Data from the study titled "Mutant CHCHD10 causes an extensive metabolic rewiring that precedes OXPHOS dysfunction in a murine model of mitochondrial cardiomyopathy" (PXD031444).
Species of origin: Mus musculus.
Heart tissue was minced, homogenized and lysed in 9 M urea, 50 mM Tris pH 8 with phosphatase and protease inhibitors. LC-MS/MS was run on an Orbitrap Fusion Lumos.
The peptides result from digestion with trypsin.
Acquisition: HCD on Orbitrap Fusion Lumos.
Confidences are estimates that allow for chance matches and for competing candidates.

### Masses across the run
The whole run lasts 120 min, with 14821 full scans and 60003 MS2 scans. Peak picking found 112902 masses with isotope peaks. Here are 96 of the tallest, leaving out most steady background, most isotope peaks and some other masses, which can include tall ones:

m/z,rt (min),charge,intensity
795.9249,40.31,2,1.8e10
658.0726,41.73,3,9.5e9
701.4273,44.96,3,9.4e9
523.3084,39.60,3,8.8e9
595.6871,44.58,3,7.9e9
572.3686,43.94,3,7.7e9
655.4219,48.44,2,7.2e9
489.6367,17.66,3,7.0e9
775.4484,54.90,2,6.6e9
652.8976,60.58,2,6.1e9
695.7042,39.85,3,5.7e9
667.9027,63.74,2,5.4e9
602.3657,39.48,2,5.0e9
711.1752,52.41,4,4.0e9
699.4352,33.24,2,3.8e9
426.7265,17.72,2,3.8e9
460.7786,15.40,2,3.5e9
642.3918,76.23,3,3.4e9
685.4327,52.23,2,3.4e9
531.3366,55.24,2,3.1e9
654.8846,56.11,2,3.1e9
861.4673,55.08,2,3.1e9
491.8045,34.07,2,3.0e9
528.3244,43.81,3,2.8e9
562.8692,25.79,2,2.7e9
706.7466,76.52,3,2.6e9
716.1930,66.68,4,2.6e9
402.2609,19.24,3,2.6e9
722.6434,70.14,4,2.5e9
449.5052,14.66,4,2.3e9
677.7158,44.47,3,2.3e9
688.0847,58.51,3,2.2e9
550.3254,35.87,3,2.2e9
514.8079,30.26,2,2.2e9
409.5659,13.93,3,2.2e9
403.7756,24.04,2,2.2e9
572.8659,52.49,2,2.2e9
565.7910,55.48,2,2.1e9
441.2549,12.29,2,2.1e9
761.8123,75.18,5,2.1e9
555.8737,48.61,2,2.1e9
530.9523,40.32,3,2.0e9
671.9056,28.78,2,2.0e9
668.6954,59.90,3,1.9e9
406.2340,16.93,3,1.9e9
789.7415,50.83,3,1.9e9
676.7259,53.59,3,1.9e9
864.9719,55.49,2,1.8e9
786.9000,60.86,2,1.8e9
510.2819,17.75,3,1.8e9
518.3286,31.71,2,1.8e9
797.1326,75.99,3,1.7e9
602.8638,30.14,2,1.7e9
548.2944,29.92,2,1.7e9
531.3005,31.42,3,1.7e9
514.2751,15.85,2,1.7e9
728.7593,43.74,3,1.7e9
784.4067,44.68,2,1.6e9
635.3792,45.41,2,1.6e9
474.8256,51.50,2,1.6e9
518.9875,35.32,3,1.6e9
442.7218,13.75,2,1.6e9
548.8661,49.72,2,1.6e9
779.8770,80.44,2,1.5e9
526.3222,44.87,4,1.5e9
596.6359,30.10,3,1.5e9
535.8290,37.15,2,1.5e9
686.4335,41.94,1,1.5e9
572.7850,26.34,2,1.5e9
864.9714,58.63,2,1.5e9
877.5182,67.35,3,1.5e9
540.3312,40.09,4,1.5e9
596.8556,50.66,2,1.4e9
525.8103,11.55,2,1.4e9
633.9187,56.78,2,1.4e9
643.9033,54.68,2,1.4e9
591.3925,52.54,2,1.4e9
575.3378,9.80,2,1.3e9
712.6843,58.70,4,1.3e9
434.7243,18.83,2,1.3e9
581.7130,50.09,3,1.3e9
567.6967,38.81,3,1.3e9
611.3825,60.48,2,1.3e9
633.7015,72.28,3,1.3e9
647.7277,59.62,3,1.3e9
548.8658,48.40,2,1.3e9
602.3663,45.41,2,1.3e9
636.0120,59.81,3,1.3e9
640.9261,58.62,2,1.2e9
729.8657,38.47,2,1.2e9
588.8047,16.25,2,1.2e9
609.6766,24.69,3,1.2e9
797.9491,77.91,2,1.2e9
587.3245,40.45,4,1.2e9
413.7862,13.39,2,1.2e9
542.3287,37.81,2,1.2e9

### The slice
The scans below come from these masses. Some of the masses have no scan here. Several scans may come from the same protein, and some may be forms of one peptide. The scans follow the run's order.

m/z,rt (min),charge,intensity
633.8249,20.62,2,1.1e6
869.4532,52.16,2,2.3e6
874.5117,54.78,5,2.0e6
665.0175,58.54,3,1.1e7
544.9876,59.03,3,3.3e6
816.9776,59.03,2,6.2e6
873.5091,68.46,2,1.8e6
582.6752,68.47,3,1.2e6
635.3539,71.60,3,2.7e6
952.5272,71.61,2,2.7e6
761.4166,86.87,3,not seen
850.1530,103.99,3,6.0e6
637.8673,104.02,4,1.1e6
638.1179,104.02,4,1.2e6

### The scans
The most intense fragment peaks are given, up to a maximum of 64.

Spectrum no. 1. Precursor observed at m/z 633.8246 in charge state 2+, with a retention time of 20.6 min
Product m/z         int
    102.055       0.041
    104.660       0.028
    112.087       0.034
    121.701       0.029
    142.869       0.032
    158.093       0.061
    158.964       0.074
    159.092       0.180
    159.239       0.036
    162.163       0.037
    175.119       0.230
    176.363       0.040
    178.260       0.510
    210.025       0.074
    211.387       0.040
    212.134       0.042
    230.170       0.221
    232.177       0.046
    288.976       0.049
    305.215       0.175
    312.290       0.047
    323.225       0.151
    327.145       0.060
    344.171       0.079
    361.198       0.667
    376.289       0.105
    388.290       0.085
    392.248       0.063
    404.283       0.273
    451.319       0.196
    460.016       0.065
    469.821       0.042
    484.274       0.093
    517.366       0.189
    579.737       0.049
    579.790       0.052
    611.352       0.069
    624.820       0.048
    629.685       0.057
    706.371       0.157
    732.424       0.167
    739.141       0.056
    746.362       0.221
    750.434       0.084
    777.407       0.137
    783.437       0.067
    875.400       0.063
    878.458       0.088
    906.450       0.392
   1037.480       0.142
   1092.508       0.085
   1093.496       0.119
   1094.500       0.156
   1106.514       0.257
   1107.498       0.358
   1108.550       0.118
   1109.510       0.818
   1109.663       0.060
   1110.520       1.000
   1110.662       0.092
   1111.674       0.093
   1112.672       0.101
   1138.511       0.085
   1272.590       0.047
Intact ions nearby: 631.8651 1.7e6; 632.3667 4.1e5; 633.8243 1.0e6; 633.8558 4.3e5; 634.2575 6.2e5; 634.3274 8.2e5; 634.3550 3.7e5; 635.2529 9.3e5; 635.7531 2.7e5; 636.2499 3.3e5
Interpretation: [TMTpro]-SEGQAEWR (confident, 99%)
Protein: Butyrophilin-like protein 9 (Btnl9, Q8BJE2)
What each peak is: 102.06 is imm E, 112.09 is imm R-NH3, 158.09 is y1-NH3, 159.09 is imm W, 175.12 is y1, 305.22 is tag ion, 344.17 is y2-NH3, 361.20 is y2, 392.25 is b1, 624.82 is precursor-H2O^2, 706.37 is b4, 746.36 is y6, 777.41 is b5, 875.40 is y7, 878.46 is a6, 906.45 is b6

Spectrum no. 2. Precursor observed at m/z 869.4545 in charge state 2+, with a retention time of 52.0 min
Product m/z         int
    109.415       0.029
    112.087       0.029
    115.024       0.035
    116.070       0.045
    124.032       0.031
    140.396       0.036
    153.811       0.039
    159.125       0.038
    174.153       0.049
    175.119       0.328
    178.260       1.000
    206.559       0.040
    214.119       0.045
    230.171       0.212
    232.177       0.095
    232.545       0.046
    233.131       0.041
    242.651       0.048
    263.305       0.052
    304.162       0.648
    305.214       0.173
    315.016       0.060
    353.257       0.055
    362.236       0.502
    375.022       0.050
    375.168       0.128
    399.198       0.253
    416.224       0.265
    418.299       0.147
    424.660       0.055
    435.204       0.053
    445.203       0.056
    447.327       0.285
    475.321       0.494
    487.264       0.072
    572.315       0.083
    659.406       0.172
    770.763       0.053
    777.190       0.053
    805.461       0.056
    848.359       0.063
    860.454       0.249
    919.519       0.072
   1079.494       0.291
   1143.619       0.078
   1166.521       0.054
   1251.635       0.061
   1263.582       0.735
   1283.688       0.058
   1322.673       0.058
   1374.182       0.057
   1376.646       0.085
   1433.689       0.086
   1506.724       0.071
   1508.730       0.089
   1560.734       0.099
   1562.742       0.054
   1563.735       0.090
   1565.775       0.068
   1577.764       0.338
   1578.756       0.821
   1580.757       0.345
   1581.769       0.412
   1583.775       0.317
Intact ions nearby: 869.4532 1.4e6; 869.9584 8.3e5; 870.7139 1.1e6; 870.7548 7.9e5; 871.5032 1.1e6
Interpretation: [TMTpro]-GLPSPYNMSAPGSR (confident, 99%)
Protein: Desmoplakin (Dsp, E9Q557)
What each peak is: 112.09 is imm R-NH3, 175.12 is y1, 305.21 is tag ion, 362.24 is b1, 375.17 is internal PYN, 399.20 is y4-NH3, 416.22 is y4, 447.33 is a2, 475.32 is b2, 487.26 is y5, 659.41 is b4, 860.45 is precursor-H2O^2, 919.52 is b6, 1079.49 is y10, 1166.52 is y11, 1251.64 is b9, 1263.58 is y12, 1322.67 is b10

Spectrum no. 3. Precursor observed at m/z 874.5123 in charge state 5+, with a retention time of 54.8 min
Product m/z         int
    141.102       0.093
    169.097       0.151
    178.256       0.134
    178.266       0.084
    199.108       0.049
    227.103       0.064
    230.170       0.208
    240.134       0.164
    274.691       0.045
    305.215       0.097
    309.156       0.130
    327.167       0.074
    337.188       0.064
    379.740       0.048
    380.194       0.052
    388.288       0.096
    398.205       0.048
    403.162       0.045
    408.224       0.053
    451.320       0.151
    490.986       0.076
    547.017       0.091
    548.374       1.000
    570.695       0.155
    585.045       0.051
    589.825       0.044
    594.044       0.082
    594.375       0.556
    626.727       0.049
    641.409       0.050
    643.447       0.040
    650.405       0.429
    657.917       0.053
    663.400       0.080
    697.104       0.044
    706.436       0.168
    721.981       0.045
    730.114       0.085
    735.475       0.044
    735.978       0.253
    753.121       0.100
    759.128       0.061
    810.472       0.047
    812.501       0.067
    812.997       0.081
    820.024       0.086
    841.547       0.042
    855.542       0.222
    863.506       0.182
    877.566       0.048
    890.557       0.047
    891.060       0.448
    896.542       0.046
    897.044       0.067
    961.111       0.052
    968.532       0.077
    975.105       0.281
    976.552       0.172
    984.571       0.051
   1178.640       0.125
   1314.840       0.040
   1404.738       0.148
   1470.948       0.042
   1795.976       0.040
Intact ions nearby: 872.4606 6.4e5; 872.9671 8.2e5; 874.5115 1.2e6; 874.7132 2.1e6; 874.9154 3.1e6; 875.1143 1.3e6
Interpretation: [TMTpro]-K[TMTpro]ETAK[TMTpro]PAAAPAPAASAAPEPLK[TMTpro]DSAFDPK[TMTpro] (confident, 99%)
Protein: Myosin, light polypeptide 4 (Myl4, D6RFU4)
What each peak is: 141.10 is internal PA-CO, 169.10 is internal PA, 199.11 is internal PE-CO, 227.10 is internal PE, 240.13 is internal PAA, 274.69 is y2^2, 305.22 is tag ion, 327.17 is internal PAAS, 337.19 is internal APAP, 398.21 is internal PAASA, 408.22 is internal PAAAP, 451.32 is y1, 490.99 is b5^3, 547.02 is b7^3, 548.37 is y2, 570.70 is b8^3, 594.38 is b9^3, 626.73 is b10^3, 643.45 is internal PLK[TMTpro], 650.41 is b11^3, 663.40 is y3, 706.44 is b13^3, 730.11 is b14^3, 735.98 is b5^2, 759.13 is b15^3, 810.47 is y4, 820.02 is b7^2, 855.54 is b8^2, 863.51 is y10^2, 891.06 is b9^2, 968.53 is y6, 975.11 is b11^2, 976.55 is y12^2, 984.57 is internal PEPLK[TMTpro]D, 1470.95 is b5

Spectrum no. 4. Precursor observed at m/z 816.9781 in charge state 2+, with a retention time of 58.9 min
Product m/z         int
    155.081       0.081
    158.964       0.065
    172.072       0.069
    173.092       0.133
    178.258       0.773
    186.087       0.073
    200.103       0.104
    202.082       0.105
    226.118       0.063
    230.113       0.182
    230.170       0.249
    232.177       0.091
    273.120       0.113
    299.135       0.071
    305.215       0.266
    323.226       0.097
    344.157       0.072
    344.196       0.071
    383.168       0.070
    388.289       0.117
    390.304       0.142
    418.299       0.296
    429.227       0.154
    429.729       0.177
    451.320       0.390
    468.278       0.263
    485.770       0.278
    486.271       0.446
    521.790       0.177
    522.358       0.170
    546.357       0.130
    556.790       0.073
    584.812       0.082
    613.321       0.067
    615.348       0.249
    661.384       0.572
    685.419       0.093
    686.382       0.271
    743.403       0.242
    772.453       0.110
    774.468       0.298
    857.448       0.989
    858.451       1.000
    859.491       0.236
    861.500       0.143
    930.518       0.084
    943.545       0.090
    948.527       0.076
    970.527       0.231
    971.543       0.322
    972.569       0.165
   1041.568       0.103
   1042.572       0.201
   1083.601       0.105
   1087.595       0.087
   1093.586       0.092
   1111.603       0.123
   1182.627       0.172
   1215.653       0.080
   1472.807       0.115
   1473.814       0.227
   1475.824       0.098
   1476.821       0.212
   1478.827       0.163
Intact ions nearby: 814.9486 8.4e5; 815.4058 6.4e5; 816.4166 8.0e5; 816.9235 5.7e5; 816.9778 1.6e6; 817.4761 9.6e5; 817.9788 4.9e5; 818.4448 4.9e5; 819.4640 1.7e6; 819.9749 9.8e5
Interpretation: [TMTpro]-LQDISSYAK[TMTpro] (confident, 99%)
Protein: Desmoplakin (Dsp, E9Q557)
What each peak is: 305.22 is tag ion, 390.30 is a1, 418.30 is b1, 451.32 is y1, 522.36 is y2, 546.36 is b2, 661.38 is b3, 685.42 is y3, 772.45 is y4, 774.47 is b4, 859.49 is y5, 861.50 is b5, 930.52 is b6-H2O, 948.53 is b6, 972.57 is y6, 1083.60 is a7, 1087.60 is y7, 1093.59 is b7-H2O, 1111.60 is b7, 1182.63 is b8, 1215.65 is y8

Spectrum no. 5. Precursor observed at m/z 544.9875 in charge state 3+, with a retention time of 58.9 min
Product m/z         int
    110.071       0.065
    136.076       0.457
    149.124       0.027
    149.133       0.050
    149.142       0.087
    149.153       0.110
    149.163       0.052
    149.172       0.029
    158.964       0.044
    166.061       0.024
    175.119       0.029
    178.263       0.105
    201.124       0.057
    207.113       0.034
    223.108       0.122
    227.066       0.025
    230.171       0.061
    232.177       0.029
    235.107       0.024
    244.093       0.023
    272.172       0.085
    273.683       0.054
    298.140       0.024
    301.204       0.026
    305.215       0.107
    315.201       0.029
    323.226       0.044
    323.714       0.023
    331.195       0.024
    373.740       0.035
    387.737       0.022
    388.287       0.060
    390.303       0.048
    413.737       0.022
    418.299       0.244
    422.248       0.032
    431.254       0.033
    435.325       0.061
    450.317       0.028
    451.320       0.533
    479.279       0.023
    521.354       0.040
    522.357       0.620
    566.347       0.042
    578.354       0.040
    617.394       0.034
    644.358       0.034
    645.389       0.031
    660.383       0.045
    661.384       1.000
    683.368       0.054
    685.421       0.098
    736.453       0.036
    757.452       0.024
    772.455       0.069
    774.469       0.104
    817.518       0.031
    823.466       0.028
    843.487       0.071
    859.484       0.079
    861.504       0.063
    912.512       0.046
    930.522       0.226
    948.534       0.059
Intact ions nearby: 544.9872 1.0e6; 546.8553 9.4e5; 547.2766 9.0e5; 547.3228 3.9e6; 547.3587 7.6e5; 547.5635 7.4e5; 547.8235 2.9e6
Same neutral mass as scan 4, at another charge and at about the same time. The peaks in common include that scan's b4, b5, b6, y1, y2, y3, y4 and y5.
Interpretation: [TMTpro]-LQDISSYAK[TMTpro] (confident, 99%)
Protein: Desmoplakin (Dsp, E9Q557)
What each peak is: 136.08 is imm Y, 201.12 is internal IS, 207.11 is internal YA-CO, 235.11 is internal YA, 244.09 is internal QD, 305.22 is tag ion, 390.30 is a1, 418.30 is b1, 451.32 is y1, 522.36 is y2, 644.36 is b3-NH3, 661.38 is b3, 685.42 is y3, 772.46 is y4, 774.47 is b4, 843.49 is b5-H2O, 859.48 is y5, 861.50 is b5, 930.52 is b6-H2O, 948.53 is b6

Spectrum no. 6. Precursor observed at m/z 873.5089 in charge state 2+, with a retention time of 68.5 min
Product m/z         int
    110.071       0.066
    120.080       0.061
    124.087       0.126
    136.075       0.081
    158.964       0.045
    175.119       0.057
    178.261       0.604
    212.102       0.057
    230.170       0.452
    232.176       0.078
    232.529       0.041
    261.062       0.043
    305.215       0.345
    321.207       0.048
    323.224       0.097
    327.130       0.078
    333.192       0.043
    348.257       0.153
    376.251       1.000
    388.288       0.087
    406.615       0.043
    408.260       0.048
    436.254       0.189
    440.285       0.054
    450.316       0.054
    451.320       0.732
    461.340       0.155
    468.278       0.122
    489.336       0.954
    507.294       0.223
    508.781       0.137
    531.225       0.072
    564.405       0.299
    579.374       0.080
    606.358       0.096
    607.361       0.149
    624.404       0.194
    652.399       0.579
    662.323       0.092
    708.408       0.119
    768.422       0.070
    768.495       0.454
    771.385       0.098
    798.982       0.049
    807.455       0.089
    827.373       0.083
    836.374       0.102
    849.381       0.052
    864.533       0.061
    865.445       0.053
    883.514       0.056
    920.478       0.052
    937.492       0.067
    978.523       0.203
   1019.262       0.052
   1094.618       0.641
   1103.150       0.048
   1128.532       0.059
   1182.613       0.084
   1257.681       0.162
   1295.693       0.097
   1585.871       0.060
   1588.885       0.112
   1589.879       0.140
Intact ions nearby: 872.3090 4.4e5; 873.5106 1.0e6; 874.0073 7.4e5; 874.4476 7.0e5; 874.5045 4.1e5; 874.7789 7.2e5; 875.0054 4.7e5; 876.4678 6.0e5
Interpretation: [TMTpro]-AIYPNDGFLK[TMTpro] (confident, 99%)
Protein: Serine/threonine/tyrosine-interacting-like protein 2 (Styxl2, Q148W8)
What each peak is: 120.08 is imm F, 136.08 is imm Y, 212.10 is internal PN, 305.22 is tag ion, 327.13 is internal PND, 348.26 is a1, 376.25 is b1, 451.32 is y1, 461.34 is a2, 489.34 is b2, 564.41 is y2, 624.40 is a3, 652.40 is b3, 768.50 is y4, 883.51 is y5, 978.52 is b6, 1094.62 is y7, 1182.61 is b8, 1257.68 is y8, 1295.69 is b9

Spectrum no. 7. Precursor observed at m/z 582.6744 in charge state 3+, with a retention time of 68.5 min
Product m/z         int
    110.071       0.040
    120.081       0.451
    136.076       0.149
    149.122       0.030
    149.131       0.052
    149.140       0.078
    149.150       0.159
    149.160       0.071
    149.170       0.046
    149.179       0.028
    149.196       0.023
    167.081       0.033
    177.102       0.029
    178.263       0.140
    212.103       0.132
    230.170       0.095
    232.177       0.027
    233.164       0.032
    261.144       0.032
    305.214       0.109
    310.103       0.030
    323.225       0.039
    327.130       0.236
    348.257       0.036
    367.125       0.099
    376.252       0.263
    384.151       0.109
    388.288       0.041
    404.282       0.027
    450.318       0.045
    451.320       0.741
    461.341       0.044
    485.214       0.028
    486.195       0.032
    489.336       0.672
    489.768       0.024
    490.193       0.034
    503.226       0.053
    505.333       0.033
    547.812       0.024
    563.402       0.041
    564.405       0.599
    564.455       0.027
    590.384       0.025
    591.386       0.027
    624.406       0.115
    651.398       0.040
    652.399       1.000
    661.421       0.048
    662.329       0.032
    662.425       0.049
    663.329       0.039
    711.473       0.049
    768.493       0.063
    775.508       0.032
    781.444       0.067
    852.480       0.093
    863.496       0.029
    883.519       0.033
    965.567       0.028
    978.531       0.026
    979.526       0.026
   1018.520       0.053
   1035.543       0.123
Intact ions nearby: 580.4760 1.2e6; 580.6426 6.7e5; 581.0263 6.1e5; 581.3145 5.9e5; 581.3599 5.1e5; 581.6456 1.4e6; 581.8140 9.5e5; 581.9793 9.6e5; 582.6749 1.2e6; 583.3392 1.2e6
The same neutral mass as scan 6, in a different charge state and at about the same time. Shared peaks include scan 6's b1, b2, b3, b6, y1, y2, y4 and y5.
Interpretation: [TMTpro]-AIYPNDGFLK[TMTpro] (confident, 99%)
Protein: Serine/threonine/tyrosine-interacting-like protein 2 (Styxl2, Q148W8)
What each peak is: 120.08 is imm F, 136.08 is imm Y, 212.10 is internal PN, 305.21 is tag ion, 327.13 is internal PND, 348.26 is a1, 376.25 is b1, 384.15 is internal PNDG, 451.32 is y1, 461.34 is a2, 489.34 is b2, 490.19 is internal YPND, 547.81 is y7^2, 564.41 is y2, 624.41 is a3, 652.40 is b3, 711.47 is y3, 768.49 is y4, 863.50 is b5, 883.52 is y5, 978.53 is b6, 979.53 is b6 iso1, 1018.52 is b7-NH3, 1035.54 is b7

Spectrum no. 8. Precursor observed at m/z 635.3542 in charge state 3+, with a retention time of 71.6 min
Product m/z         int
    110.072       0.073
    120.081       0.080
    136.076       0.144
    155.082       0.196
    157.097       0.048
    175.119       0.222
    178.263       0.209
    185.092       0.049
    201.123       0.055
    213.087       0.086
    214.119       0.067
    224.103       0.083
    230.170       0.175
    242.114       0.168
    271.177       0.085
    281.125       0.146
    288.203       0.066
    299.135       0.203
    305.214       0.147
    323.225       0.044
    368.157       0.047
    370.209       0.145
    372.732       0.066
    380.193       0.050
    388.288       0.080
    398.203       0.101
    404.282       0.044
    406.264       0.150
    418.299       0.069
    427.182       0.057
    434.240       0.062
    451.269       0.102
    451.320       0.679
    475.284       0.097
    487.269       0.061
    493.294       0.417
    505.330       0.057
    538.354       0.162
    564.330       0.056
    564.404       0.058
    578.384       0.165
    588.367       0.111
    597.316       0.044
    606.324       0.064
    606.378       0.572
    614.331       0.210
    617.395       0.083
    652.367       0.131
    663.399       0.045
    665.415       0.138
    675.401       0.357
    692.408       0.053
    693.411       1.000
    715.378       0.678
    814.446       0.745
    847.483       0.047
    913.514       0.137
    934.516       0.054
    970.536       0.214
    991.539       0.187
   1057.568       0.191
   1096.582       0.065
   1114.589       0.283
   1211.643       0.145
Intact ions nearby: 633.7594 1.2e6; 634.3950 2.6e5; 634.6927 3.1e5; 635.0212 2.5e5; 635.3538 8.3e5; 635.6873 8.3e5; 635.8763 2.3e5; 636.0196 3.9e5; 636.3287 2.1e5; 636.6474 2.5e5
Interpretation: [TMTpro]-TSLSPGSGVVTYYLR (confident, 99%)
Protein: Cytoplasmic aconitate hydratase (Aco1, P28271)
What each peak is: 136.08 is imm Y, 155.08 is internal PG, 157.10 is internal GV, 175.12 is y1, 185.09 is internal SP, 201.12 is internal SL, 224.10 is internal SPG-H2O, 242.11 is internal SPG, 271.18 is y2-NH3, 288.20 is y2, 299.14 is internal PGSG, 305.21 is tag ion, 398.20 is internal PGSGV, 406.26 is b1, 434.24 is y3-NH3, 451.27 is y3, 475.28 is b2-H2O, 493.29 is b2, 578.38 is a3, 588.37 is b3-H2O, 597.32 is y11-H2O^2, 606.32 is y11^2, 606.38 is b3, 614.33 is y4, 665.42 is a4, 675.40 is b4-H2O, 693.41 is b4, 715.38 is y5, 814.45 is y6, 847.48 is b6, 913.51 is y7, 934.52 is b7, 970.54 is y8, 991.54 is b8, 1057.57 is y9, 1096.58 is y10-H2O, 1114.59 is y10, 1211.64 is y11

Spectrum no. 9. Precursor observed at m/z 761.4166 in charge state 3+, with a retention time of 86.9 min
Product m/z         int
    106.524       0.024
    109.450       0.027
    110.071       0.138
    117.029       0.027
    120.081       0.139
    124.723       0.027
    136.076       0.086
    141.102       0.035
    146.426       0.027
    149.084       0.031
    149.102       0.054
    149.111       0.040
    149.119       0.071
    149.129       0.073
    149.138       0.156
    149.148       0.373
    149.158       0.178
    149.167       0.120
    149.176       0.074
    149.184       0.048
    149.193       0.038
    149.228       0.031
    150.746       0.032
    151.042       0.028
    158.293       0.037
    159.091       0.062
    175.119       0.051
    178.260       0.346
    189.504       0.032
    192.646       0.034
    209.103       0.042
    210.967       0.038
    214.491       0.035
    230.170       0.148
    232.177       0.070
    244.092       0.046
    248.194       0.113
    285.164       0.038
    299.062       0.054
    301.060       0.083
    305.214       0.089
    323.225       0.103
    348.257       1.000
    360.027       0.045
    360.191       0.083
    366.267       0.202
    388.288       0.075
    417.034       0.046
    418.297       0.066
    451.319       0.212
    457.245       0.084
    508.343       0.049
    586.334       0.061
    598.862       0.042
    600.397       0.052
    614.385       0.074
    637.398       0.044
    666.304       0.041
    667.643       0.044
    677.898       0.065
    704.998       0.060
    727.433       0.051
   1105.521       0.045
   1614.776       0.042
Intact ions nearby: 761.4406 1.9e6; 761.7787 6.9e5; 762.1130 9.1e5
Interpretation: none found

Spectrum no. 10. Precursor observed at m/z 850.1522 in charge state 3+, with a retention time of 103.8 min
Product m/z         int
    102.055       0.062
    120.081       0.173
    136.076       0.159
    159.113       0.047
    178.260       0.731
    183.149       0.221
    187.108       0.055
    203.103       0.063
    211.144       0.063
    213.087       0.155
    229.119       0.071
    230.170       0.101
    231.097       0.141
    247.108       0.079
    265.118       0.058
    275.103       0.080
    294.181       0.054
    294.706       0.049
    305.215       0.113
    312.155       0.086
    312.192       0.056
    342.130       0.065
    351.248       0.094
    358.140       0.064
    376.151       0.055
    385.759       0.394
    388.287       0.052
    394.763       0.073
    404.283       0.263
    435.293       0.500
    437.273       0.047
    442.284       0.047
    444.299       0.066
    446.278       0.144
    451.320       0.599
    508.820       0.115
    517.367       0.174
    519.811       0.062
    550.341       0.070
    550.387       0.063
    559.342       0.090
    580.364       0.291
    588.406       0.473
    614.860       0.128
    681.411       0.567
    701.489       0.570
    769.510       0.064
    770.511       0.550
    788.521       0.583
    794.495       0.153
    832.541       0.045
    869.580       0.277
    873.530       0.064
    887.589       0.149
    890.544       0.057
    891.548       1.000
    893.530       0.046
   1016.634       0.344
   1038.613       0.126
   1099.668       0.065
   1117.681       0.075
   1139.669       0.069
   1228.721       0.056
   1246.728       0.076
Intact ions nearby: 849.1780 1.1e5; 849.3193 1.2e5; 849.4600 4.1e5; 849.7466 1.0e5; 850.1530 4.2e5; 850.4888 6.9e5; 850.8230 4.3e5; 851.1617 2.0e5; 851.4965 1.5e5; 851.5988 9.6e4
Interpretation: [TMTpro]-VLALSVETEYTFPLTEK[TMTpro] (confident, 99%)
Protein: Large ribosomal subunit protein uL10 (Rplp0, P14869)
What each peak is: 102.06 is imm E, 120.08 is imm F, 136.08 is imm Y, 159.11 is internal SV-CO, 183.15 is internal PL-CO, 187.11 is internal SV, 203.10 is internal ET-CO, 211.14 is internal PL, 213.09 is internal ET-H2O, 229.12 is internal VE, 231.10 is internal ET, 247.11 is internal YT-H2O, 265.12 is internal YT, 294.18 is internal PLT-H2O, 305.22 is tag ion, 312.19 is internal PLT, 404.28 is b1, 437.27 is y5-H2O^2, 446.28 is y5^2, 451.32 is y1, 517.37 is b2, 519.81 is y6^2, 580.36 is y2, 588.41 is b3, 681.41 is y3, 701.49 is b4, 770.51 is b5-H2O, 788.52 is b5, 794.50 is y4, 869.58 is b6-H2O, 873.53 is y5-H2O, 887.59 is b6, 891.55 is y5, 1016.63 is b7, 1038.61 is y6, 1099.67 is b8-H2O, 1117.68 is b8, 1139.67 is y7, 1228.72 is b9-H2O, 1246.73 is b9

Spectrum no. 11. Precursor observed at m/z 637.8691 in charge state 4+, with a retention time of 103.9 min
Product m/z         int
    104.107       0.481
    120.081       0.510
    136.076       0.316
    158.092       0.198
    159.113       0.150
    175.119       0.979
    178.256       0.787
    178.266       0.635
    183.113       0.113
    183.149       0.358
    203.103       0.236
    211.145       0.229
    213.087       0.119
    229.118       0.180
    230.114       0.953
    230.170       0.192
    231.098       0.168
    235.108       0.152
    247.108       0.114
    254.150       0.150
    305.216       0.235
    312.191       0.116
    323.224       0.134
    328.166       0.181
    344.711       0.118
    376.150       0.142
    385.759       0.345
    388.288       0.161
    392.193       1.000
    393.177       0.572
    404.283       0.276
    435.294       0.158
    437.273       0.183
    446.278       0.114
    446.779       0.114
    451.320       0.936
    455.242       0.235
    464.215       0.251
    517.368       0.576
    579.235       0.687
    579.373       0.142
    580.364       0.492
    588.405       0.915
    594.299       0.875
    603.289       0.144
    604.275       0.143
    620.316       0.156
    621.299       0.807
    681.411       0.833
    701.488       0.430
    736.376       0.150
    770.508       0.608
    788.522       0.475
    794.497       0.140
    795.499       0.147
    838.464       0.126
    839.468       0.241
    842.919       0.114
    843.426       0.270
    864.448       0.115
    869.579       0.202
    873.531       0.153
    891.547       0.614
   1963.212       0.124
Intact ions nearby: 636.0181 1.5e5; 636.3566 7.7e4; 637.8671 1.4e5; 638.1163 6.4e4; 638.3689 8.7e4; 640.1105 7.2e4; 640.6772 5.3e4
Same neutral mass as scan 10, at another charge and at about the same time. Shared peaks include scan 10's b4, b5, y1, y2, y3, y4, y5 and y5^2.
Interpretation: [TMTpro]-VLALSVETEYTFPLTEK[TMTpro] (confident, 99%)
Protein: Large ribosomal subunit protein uL10 (Rplp0, P14869)
What each peak is: 120.08 is imm F, 136.08 is imm Y, 305.22 is tag ion, 312.19 is internal PLT, 404.28 is b1, 437.27 is y5-H2O^2, 446.28 is y5^2, 446.78 is y5^2 iso1, 451.32 is y1, 517.37 is b2, 580.36 is y2, 588.41 is b3, 681.41 is y3, 701.49 is b4, 770.51 is b5-H2O, 788.52 is b5, 794.50 is y4, 869.58 is b6-H2O, 873.53 is y5-H2O, 891.55 is y5

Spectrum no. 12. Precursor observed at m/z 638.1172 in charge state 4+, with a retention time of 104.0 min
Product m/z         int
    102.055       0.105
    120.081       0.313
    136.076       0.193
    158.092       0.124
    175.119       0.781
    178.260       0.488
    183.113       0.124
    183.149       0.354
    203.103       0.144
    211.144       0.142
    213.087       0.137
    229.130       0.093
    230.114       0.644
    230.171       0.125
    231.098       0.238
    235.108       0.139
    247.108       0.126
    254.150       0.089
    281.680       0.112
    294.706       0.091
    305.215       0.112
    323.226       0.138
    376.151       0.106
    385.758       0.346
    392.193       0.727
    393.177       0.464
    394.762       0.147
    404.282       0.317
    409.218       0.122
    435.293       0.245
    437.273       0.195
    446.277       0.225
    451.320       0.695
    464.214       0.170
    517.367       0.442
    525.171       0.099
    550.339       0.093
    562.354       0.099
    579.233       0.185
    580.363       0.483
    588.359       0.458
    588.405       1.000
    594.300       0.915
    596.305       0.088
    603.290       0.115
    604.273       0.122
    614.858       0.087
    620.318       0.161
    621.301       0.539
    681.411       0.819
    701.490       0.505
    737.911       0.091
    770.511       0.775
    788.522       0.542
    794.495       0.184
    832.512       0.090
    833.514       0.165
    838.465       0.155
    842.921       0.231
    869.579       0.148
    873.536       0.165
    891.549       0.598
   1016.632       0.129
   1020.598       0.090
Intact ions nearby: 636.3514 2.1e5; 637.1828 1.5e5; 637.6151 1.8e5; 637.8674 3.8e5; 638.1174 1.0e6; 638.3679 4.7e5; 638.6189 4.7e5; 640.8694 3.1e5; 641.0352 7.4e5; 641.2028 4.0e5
Interpretation: [TMTpro]-VLALSVETEYTFPLTEK[TMTpro] selected as M+1 (confident, 99%)
Protein: Large ribosomal subunit protein uL10 (Rplp0, P14869)
What each peak is: 102.06 is imm E, 120.08 is imm F, 136.08 is imm Y, 183.15 is internal PL-CO, 203.10 is internal ET-CO, 211.14 is internal PL, 213.09 is internal ET-H2O, 231.10 is internal ET, 281.68 is y2-H2O^2, 305.22 is tag ion, 404.28 is b1, 437.27 is y5-H2O^2, 446.28 is y5^2, 451.32 is y1, 517.37 is b2, 562.35 is y2-H2O, 580.36 is y2, 588.41 is b3, 681.41 is y3, 701.49 is b4, 770.51 is b5-H2O, 788.52 is b5, 794.50 is y4, 869.58 is b6-H2O, 873.54 is y5-H2O, 891.55 is y5, 1016.63 is b7, 1020.60 is y6-H2O

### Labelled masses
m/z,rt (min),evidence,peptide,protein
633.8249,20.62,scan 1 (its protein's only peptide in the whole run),[TMTpro]-SEGQAEWR,Btnl9 (rests on one peptide)
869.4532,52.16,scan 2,[TMTpro]-GLPSPYNMSAPGSR,Dsp
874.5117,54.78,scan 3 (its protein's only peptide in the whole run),[TMTpro]-K[TMTpro]ETAK[TMTpro]PAAAPAPAASAAPEPLK[TMTpro]DSAFDPK[TMTpro],Myl4 (rests on one peptide)
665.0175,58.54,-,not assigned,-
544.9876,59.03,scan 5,[TMTpro]-LQDISSYAK[TMTpro],Dsp
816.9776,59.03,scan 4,[TMTpro]-LQDISSYAK[TMTpro],Dsp
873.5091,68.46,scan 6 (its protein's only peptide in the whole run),[TMTpro]-AIYPNDGFLK[TMTpro],Styxl2 (rests on one peptide)
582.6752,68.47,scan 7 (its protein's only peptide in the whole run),[TMTpro]-AIYPNDGFLK[TMTpro],Styxl2 (rests on one peptide)
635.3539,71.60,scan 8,[TMTpro]-TSLSPGSGVVTYYLR,Aco1
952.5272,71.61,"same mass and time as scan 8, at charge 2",[TMTpro]-TSLSPGSGVVTYYLR,Aco1
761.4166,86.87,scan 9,not assigned,-
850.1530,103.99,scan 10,[TMTpro]-VLALSVETEYTFPLTEK[TMTpro],Rplp0
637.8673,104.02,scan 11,[TMTpro]-VLALSVETEYTFPLTEK[TMTpro],Rplp0
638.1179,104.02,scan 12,[TMTpro]-VLALSVETEYTFPLTEK[TMTpro] selected as M+1,Rplp0

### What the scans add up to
- Scans 2, 4 and 5: 2 peptides of Desmoplakin (Dsp, E9Q557). These scans cover residues 2776-2784 and 2824-2837 of its 2883 residues.